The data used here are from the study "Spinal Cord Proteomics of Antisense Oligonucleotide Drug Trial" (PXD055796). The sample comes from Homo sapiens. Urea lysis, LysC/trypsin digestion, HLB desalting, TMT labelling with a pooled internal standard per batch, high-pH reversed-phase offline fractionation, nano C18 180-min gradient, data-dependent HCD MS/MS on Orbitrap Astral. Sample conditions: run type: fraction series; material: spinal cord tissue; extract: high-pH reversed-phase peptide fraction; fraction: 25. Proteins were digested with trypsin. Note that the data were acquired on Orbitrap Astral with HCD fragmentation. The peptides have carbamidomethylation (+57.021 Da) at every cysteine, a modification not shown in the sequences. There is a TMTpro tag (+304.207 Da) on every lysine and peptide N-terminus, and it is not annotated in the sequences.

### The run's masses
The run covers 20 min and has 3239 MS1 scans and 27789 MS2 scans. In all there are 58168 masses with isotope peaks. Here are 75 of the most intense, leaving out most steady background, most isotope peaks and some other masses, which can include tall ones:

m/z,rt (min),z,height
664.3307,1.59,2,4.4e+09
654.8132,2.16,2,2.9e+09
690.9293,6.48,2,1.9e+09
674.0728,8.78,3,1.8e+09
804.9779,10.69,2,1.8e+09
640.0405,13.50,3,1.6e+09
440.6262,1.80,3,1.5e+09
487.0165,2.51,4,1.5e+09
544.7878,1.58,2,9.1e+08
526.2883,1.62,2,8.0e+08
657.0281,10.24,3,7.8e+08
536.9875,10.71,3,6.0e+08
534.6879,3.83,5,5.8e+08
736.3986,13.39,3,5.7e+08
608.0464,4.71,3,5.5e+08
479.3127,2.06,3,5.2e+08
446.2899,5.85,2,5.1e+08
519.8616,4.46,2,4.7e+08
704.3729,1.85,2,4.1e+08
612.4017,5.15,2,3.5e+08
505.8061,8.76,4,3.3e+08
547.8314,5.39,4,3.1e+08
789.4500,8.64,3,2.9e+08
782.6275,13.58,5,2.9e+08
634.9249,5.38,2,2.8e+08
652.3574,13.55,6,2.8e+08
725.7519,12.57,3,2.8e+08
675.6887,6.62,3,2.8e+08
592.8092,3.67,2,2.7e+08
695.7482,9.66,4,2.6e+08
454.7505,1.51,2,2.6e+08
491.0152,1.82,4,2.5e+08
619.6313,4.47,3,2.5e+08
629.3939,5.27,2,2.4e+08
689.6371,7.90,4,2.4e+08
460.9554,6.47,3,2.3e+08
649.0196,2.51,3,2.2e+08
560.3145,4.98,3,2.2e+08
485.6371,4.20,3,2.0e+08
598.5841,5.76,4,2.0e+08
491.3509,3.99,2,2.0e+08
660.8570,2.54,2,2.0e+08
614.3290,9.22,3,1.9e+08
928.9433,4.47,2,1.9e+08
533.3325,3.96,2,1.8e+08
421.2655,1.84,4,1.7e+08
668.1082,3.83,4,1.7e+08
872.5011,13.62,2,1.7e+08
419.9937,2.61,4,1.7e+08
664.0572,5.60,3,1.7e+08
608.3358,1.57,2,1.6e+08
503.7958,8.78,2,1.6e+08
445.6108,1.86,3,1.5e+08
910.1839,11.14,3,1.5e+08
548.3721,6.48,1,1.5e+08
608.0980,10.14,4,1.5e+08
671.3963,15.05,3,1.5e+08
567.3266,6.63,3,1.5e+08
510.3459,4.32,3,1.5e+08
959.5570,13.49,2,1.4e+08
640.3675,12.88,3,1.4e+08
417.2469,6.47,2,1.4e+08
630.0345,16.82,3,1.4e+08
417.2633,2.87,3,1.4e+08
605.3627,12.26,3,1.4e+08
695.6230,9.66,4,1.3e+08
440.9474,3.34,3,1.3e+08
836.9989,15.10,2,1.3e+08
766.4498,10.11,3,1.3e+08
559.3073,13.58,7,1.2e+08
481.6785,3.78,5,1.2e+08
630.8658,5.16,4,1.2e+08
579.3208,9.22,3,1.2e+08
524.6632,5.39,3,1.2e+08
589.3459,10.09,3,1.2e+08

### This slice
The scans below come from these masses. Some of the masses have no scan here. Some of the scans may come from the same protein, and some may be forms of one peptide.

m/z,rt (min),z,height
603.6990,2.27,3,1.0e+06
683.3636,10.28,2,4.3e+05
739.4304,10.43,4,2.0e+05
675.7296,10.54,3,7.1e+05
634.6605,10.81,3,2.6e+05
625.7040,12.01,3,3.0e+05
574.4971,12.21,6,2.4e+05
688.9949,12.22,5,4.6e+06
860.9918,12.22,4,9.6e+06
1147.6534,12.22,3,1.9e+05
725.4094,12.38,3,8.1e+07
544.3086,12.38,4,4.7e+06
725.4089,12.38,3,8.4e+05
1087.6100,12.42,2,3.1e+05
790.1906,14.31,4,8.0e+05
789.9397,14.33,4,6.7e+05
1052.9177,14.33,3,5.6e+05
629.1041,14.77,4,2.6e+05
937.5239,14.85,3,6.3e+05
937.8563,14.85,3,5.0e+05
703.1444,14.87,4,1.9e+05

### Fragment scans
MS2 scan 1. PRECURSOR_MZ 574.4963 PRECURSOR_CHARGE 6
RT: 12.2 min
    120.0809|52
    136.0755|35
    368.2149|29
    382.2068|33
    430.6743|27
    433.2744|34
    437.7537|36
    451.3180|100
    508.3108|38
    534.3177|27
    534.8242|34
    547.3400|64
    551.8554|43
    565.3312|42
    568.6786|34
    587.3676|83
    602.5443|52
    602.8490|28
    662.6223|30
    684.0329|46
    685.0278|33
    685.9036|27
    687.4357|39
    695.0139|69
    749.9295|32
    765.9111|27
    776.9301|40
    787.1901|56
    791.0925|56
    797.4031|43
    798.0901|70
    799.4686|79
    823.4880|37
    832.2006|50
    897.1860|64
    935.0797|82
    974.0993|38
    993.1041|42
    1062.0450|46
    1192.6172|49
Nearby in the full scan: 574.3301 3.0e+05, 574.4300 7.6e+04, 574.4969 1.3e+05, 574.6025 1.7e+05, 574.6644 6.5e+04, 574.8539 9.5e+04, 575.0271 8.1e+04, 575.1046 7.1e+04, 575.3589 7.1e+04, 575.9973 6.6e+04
Peptide call: QTASVTLQAIAAQNAAVQAVNAHSNILK selected as M+1
Posterior probability: 0.80
Close rivals: none in contention
Protein: MICOS complex subunit MIC60 (IMMT, Q16891), if the peptide is right
Ion assignments: 433.2744: b1 | 451.3180: y1 | 508.3108: y6^2 | 534.3177: b2 | 534.8242: y7-H2O^2 | 685.9036: y10^2 | 749.9295: y11^2 | 799.4686: y12^2

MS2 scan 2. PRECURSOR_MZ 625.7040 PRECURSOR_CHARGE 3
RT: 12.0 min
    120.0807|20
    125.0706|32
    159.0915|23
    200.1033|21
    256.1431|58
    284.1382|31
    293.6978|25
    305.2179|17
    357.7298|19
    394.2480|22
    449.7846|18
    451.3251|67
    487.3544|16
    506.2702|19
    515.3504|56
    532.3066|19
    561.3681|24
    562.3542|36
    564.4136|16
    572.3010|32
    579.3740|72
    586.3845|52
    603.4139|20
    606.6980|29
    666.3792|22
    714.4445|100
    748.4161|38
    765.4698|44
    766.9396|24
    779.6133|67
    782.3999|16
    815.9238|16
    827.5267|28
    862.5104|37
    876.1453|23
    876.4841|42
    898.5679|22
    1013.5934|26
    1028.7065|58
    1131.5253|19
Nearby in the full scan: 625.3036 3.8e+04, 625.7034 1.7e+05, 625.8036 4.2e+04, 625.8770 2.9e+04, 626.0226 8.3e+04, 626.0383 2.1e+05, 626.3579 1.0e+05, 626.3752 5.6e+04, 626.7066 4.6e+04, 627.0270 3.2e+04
Peptide call: PLAQLADPWQK
Posterior probability: 0.99
Close rivals: none in contention
Protein: Ribosomal protein S6 kinase alpha-3 (RPS6KA3, P51812)
Ion assignments: 159.0915: imm W | 200.1033: internal AQ | 256.1431: internal PW-CO | 284.1382: internal PW | 451.3251: y1 | 487.3544: a2 | 515.3504: b2 | 561.3681: y2-H2O | 562.3542: y2-NH3 | 579.3740: y2 | 586.3845: b3 | 714.4445: b4 | 765.4698: y3 | 827.5267: b5 | 862.5104: y4 | 898.5679: b6 | 1013.5934: b7

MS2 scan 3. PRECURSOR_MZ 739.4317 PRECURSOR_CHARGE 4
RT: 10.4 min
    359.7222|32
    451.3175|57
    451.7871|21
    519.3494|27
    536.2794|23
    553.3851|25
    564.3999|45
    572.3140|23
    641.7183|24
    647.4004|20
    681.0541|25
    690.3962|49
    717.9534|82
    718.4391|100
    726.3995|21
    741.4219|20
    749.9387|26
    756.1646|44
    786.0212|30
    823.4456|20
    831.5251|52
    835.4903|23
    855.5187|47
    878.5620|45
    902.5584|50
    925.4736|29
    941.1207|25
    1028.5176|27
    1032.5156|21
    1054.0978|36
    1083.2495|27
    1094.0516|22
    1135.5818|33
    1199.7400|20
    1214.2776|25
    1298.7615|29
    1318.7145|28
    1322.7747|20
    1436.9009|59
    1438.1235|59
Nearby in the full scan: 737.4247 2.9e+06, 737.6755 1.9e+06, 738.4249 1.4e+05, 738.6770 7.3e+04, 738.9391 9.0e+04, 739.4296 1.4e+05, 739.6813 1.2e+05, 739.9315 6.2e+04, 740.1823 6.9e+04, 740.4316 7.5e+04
Peptide call: TLQAIAAQNAAVQAVNAHSNILK
Posterior probability: 0.90
Close rivals: none in contention
Protein: MICOS complex subunit MIC60 (IMMT, Q16891)
Ion assignments: 451.3175: y1 | 519.3494: b2 | 564.3999: y2 | 647.4004: b3 | 718.4391: b4 | 741.4219: y11-NH3^2 | 749.9387: y11^2 | 831.5251: b5 | 878.5620: y5 | 902.5584: b6 | 1054.0978: y18-NH3^2

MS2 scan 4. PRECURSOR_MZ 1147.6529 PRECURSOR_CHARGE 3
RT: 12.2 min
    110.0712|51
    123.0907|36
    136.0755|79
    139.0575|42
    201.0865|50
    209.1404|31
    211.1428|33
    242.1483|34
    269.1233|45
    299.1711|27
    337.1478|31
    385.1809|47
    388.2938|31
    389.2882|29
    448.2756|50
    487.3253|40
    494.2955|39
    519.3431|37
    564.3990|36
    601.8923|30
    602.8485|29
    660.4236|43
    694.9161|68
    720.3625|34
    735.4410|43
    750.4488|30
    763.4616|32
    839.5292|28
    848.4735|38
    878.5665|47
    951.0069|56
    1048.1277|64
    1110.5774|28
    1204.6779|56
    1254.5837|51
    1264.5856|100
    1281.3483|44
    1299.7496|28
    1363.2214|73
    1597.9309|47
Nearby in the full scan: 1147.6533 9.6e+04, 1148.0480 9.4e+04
Relative to scan 3, this peptide measures about 486.24 Da heavier. Shared peaks include that scan's y2 and y5. Moved by the same mass: scan 3's b4 to 1204.6779 (b9 here).
Peptide call: QTASVTLQAIAAQNAAVQAVNAHSNILK
Posterior probability: 0.60
Close rivals: none in contention
Protein: MICOS complex subunit MIC60 (IMMT, Q16891), if the peptide is right
Ion assignments: 110.0712: imm H | 564.3990: y2 | 878.5665: y5 | 1204.6779: b9 | 1299.7496: y9 | 1597.9309: y12

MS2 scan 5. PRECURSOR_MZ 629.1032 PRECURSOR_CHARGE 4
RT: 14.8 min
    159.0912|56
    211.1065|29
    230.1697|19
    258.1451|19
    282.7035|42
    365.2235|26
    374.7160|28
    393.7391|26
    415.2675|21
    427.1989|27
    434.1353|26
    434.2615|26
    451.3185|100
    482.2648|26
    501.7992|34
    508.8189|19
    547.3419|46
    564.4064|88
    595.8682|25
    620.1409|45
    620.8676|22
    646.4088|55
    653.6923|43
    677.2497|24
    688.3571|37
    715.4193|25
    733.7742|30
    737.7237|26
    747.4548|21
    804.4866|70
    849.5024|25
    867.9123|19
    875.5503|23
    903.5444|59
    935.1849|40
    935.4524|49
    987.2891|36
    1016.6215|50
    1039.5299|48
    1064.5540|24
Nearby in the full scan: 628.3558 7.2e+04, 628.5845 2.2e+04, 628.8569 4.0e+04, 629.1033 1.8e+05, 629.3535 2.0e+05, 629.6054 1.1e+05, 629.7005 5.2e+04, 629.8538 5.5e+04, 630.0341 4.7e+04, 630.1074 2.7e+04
Peptide call: ELVTGVLWNLSSCDALK
Posterior probability: 0.99
Close rivals: none in contention
Protein: Catenin delta-2 (CTNND2, Q9UQB3)
Ion assignments: 159.0912: imm W | 258.1451: internal VTG | 282.7035: y2^2 | 434.1353: internal SCDA | 434.2615: b1 | 451.3185: y1 | 547.3419: b2 | 564.4064: y2 | 646.4088: b3 | 747.4548: b4 | 804.4866: b5 | 875.5503: a6 | 903.5444: b6 | 1016.6215: b7

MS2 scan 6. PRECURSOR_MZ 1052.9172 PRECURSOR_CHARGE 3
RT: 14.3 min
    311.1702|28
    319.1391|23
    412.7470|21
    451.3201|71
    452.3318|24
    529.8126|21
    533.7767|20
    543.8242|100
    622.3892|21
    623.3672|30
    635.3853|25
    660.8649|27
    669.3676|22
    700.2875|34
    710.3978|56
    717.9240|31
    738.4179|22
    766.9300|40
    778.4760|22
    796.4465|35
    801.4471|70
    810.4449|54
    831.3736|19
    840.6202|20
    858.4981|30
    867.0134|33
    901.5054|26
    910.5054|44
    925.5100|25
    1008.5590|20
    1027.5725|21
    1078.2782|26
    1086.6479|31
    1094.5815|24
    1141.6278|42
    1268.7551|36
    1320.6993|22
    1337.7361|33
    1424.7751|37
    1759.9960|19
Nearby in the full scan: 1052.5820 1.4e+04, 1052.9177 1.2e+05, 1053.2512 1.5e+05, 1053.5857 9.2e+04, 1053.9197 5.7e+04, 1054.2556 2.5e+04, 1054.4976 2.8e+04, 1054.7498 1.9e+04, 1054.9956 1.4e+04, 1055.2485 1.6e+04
Peptide call: AKYDAIFDSLSPVNGFLSGDK
Posterior probability: 0.99
Close rivals: none in contention
Protein: Epidermal growth factor receptor substrate 15 (EPS15, P42566)
Ion assignments: 311.1702: internal PVN | 319.1391: internal NGF | 451.3201: y1 | 543.8242: b4^2 | 623.3672: y3 | 660.8649: y10-NH3^2 | 669.3676: y10^2 | 710.3978: y4 | 766.9300: b8^2 | 801.4471: b9-H2O^2 | 810.4449: b9^2 | 901.5054: b11-H2O^2 | 910.5054: b11^2 | 1008.5590: b13^2 | 1027.5725: y7 | 1086.6479: b4 | 1141.6278: y8 | 1320.6993: y10-NH3 | 1337.7361: y10 | 1424.7751: y11

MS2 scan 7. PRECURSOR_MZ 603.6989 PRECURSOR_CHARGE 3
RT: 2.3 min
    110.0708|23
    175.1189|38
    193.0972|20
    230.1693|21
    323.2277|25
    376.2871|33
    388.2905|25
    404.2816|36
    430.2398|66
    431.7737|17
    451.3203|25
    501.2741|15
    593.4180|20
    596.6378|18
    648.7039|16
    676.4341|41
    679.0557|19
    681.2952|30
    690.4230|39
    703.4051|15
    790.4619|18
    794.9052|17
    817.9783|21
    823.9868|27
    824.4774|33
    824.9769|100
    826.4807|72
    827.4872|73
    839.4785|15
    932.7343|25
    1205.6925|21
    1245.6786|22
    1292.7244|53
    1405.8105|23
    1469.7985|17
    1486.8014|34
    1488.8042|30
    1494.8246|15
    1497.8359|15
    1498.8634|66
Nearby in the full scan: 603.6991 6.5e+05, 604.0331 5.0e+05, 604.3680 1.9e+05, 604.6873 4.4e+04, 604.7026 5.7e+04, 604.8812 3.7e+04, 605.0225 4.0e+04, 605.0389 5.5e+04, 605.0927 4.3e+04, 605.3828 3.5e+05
Peptide call: VLSGASQKPASR
Posterior probability: 0.99
Close rivals: none in contention
Protein: Pyruvate dehydrogenase E1 component subunit alpha, somatic form, mitochondrial (PDHA1, P08559)
Ion assignments: 175.1189: y1 | 376.2871: a1 | 404.2816: b1 | 430.2398: y4 | 431.7737: y5^2 | 690.4230: b8^2 | 703.4051: y11^2 | 817.9783: b11^2 | 1205.6925: y9 | 1292.7244: y10 | 1405.8105: y11

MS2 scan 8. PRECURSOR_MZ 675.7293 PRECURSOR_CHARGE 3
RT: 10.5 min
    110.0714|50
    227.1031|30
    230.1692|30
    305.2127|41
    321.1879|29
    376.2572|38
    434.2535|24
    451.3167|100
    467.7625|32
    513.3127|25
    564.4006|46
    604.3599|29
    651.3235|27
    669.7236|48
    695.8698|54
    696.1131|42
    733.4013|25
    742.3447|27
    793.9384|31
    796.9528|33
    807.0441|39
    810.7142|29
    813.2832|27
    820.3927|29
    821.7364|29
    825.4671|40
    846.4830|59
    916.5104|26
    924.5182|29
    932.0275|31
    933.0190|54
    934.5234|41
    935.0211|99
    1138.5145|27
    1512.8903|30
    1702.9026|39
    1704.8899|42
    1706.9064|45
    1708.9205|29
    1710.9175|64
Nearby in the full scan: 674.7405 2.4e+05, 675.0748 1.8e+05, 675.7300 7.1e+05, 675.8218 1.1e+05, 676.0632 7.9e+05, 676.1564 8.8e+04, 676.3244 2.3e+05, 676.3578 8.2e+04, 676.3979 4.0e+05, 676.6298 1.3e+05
Peptide call: AHQLWLSVEALK + a sodium ion in place of a proton (+21.982 Da) (site open)
Posterior probability: 0.90
Close rivals: none in contention
Protein: MICOS complex subunit MIC60 (IMMT, Q16891)
Ion assignments: 110.0714: imm H | 305.2127: tag ion | 321.1879: b3^2 | 376.2572: b1 | 451.3167: y1 | 513.3127: b2 | 564.4006: y2 | 669.7236: parent-H2O^3 | 695.8698: b9^2 | 825.4671: y11^2 | 1512.8903: y10

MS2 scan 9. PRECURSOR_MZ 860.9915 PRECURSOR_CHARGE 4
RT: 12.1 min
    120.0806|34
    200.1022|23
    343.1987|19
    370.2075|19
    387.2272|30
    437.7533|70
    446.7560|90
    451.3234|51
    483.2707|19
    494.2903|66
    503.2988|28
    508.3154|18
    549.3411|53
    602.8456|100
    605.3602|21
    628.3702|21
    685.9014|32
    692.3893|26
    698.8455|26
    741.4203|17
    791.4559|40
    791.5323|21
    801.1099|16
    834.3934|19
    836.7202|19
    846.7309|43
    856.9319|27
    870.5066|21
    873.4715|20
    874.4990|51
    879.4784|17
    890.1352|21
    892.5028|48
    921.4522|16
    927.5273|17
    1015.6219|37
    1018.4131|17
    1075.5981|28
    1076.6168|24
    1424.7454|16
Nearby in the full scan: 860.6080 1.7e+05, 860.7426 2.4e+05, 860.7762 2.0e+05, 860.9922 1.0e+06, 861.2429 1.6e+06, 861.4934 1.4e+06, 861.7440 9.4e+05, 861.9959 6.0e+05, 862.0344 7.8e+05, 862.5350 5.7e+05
Peptide call: QTASVTLQAIAAQNAAVQAVNAHSNILK
Posterior probability: 0.90
Close rivals: none in contention
Protein: MICOS complex subunit MIC60 (IMMT, Q16891)
Ion assignments: 343.1987: internal TLQ | 370.2075: internal AAVQ | 451.3234: y1 | 508.3154: y6^2 | 605.3602: b3 | 685.9014: y10^2 | 692.3893: b4 | 741.4203: y11-NH3^2 | 791.4559: b5 | 791.5323: y4 | 870.5066: y14^2 | 874.4990: b6-H2O | 892.5028: b6 | 927.5273: y15^2 | 1015.6219: y6

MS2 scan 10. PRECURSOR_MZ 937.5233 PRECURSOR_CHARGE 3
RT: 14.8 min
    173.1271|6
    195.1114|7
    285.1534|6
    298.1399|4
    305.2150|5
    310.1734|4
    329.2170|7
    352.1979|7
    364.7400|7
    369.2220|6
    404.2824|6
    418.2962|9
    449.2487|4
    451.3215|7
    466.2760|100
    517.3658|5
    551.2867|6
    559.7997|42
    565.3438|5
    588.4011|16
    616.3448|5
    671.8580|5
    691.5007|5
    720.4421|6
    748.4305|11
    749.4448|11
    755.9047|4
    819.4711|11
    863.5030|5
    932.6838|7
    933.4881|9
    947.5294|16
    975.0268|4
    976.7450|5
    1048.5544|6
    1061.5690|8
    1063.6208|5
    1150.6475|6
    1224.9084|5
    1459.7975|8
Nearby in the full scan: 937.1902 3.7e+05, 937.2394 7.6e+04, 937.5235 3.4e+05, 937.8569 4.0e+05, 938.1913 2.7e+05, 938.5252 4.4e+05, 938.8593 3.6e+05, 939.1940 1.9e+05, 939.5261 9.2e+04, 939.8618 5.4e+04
Peptide call: LVACAQNGLEVSLSSLNLAVPPPR selected as M+1
Posterior probability: 0.99
Close rivals: none in contention
Protein: Epidermal growth factor receptor substrate 15 (EPS15, P42566)
Ion assignments: 195.1114: internal PP | 285.1534: internal NGL | 305.2150: tag ion | 352.1979: y3-NH3 | 369.2220: y3 | 418.2962: b1 | 449.2487: y4-NH3 | 466.2760: y4 | 517.3658: b2 | 565.3438: y5 | 588.4011: b3 | 748.4305: b4 | 819.4711: b5 | 863.5030: y8 | 947.5294: b6 | 1061.5690: b7 | 1063.6208: y10 | 1150.6475: y11 | 1459.7975: b11

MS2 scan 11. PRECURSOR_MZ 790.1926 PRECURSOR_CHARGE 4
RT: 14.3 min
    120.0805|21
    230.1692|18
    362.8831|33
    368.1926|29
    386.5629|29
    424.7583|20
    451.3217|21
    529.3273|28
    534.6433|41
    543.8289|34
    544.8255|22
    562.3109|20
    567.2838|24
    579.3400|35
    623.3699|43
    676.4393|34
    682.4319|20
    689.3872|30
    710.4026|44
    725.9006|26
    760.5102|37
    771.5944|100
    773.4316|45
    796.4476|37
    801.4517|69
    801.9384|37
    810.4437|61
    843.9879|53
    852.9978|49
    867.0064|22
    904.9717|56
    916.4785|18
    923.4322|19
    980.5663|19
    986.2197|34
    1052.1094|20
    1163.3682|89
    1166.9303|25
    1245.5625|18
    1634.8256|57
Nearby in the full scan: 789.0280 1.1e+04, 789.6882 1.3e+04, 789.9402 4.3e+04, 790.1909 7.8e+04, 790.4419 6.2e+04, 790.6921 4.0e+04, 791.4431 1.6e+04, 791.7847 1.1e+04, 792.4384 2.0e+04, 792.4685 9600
Peptide call: AKYDAIFDSLSPVNGFLSGDK selected as M+1
Posterior probability: 0.85
Close rivals: none in contention
Protein: Epidermal growth factor receptor substrate 15 (EPS15, P42566)
Ion assignments: 120.0805: imm F | 368.1926: internal PVNG | 451.3217: y1 | 543.8289: b4^2 | 562.3109: y8-H2O^2 | 579.3400: b5^2 | 623.3699: y3 | 710.4026: y4 | 801.4517: b9-H2O^2 | 801.9384: b9-NH3^2 | 810.4437: b9^2 | 867.0064: b10^2

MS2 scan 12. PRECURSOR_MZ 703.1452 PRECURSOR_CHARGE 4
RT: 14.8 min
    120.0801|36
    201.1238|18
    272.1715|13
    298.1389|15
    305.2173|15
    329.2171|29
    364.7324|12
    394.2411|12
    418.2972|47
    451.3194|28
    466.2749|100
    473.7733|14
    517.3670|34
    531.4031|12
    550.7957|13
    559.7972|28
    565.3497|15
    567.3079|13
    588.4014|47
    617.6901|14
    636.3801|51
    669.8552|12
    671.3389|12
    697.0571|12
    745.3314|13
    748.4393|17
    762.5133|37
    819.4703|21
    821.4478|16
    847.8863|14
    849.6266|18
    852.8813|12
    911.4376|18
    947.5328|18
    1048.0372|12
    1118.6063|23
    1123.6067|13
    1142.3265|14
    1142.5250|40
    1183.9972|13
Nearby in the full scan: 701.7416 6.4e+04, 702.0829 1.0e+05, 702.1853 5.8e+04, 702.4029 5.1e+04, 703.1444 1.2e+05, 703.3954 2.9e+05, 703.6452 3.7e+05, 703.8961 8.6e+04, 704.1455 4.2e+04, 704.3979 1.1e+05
Peptide call: LVACAQNGLEVSLSSLNLAVPPPR
Posterior probability: 0.90
Close rivals: none in contention
Protein: Epidermal growth factor receptor substrate 15 (EPS15, P42566)
Ion assignments: 201.1238: internal SL | 272.1715: y2 | 418.2972: b1 | 466.2749: y4 | 517.3670: b2 | 565.3497: y5 | 588.4014: b3 | 636.3801: y6 | 748.4393: b4 | 819.4703: b5 | 947.5328: b6 | 1118.6063: b8

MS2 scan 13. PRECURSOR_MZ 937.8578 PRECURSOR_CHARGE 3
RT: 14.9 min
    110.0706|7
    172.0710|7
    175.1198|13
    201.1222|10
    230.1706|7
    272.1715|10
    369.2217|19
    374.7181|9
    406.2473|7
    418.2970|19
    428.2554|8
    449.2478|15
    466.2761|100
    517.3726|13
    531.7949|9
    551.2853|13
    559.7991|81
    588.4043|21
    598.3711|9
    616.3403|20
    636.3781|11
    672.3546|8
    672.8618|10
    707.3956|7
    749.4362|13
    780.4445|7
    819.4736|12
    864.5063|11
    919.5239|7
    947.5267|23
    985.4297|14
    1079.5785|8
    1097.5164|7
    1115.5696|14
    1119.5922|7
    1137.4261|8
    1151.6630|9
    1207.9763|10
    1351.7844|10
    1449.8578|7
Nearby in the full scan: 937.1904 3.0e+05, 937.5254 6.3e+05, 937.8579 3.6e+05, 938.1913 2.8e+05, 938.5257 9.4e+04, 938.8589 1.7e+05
Peptide call: LVACAQNGLEVSLSSLNLAVPPPR selected as M+2
Posterior probability: 0.90
Close rivals: none in contention
Protein: Epidermal growth factor receptor substrate 15 (EPS15, P42566)
Ion assignments: 172.0710: internal NG | 175.1198: y1 | 201.1222: internal SL | 272.1715: y2 | 369.2217: y3 | 418.2970: b1 | 449.2478: y4-NH3 | 466.2761: y4 | 517.3726: b2 | 588.4043: b3 | 636.3781: y6 | 819.4736: b5 | 947.5267: b6 | 1449.8578: y14

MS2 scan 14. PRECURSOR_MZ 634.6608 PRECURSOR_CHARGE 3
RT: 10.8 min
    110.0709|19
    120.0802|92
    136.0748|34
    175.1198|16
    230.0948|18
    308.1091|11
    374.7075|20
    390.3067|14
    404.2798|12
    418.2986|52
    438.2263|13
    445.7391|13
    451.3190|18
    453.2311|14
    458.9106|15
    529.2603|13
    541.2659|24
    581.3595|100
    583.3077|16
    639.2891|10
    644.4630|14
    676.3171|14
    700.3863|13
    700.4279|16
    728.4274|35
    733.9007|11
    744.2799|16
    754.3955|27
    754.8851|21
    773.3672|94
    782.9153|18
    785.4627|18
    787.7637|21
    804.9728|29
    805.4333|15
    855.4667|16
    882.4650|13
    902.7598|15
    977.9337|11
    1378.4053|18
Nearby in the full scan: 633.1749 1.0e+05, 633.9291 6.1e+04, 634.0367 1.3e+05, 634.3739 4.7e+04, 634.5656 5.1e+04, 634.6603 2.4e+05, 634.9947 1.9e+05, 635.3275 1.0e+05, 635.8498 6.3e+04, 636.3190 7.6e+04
Peptide call: IYFCQIPCLNGGR
Posterior probability: 0.99
Close rivals: none in contention
Protein: Latent-transforming growth factor beta-binding protein 2 (LTBP2, Q14767)
Ion assignments: 120.0802: imm F | 136.0748: imm Y | 175.1198: y1 | 390.3067: a1 | 418.2986: b1 | 581.3595: b2 | 676.3171: y6 | 700.4279: a3 | 728.4274: b3 | 773.3672: y7

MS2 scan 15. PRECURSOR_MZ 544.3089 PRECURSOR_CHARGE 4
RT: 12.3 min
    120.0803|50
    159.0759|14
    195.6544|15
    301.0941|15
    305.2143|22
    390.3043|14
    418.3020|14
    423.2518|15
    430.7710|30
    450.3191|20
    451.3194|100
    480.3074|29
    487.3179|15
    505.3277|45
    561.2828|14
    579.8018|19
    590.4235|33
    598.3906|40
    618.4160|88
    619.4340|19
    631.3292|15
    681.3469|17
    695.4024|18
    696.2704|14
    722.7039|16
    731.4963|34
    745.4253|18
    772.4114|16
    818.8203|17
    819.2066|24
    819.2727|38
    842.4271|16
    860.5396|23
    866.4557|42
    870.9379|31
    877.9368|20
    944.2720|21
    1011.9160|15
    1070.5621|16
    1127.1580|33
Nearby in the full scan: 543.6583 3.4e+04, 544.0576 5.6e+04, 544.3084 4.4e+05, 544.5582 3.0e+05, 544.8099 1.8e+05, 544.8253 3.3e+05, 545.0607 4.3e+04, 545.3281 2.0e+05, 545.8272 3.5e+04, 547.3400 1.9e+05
Peptide call: LSLLEVGCGTGANFK
Posterior probability: 0.99
Close rivals: none in contention
Protein: Thiol S-methyltransferase TMT1A (TMT1A, Q9H8H3)
Ion assignments: 120.0803: imm F | 159.0759: internal GT | 305.2143: tag ion | 390.3043: a1 | 418.3020: b1 | 451.3194: y1 | 487.3179: b2-H2O | 505.3277: b2 | 579.8018: y8^2 | 590.4235: a3 | 598.3906: y2 | 618.4160: b3 | 695.4024: y3-NH3 | 731.4963: b4 | 860.5396: b5

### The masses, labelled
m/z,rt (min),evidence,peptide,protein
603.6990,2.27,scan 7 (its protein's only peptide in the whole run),VLSGASQKPASR,PDHA1 (rests on one peptide)
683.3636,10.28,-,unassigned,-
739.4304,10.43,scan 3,TLQAIAAQNAAVQAVNAHSNILK,IMMT
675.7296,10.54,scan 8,"AHQLWLSVEALK plus a sodium ion in place of a proton (+21.982 Da), site not determined",IMMT
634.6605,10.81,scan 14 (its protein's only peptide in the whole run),IYFCQIPCLNGGR,LTBP2 (rests on one peptide)
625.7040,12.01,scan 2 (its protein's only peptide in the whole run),PLAQLADPWQK,RPS6KA3 (rests on one peptide)
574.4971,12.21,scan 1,QTASVTLQAIAAQNAAVQAVNAHSNILK selected as M+1 (uncertain),"IMMT, if the peptide is right"
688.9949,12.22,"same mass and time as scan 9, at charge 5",QTASVTLQAIAAQNAAVQAVNAHSNILK,IMMT
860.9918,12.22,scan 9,QTASVTLQAIAAQNAAVQAVNAHSNILK,IMMT
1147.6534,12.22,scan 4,QTASVTLQAIAAQNAAVQAVNAHSNILK (uncertain),"IMMT, if the peptide is right"
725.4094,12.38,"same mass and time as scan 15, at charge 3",LSLLEVGCGTGANFK,TMT1A
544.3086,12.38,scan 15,LSLLEVGCGTGANFK,TMT1A
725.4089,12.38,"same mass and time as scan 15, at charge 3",LSLLEVGCGTGANFK,TMT1A
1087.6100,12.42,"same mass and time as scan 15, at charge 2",LSLLEVGCGTGANFK,TMT1A
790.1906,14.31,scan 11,AKYDAIFDSLSPVNGFLSGDK selected as M+1,EPS15
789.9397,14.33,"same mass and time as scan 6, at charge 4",AKYDAIFDSLSPVNGFLSGDK,EPS15
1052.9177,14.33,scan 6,AKYDAIFDSLSPVNGFLSGDK,EPS15
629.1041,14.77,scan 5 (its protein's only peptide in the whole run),ELVTGVLWNLSSCDALK,CTNND2 (rests on one peptide)
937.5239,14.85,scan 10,LVACAQNGLEVSLSSLNLAVPPPR selected as M+1,EPS15
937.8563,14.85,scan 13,LVACAQNGLEVSLSSLNLAVPPPR selected as M+2,EPS15
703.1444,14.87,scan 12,LVACAQNGLEVSLSSLNLAVPPPR,EPS15

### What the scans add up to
- Scans 3, 8 and 9: 3 peptides of MICOS complex subunit MIC60 (IMMT, Q16891). These scans cover residues 230-257 and 566-577 of its 758 residues. Scans 1 and 4 may belong here too.
- Scans 6, 10, 11, 12 and 13: 2 peptides of Epidermal growth factor receptor substrate 15 (EPS15, P42566). These scans cover residues 79-102 and 130-150 of its 896 residues.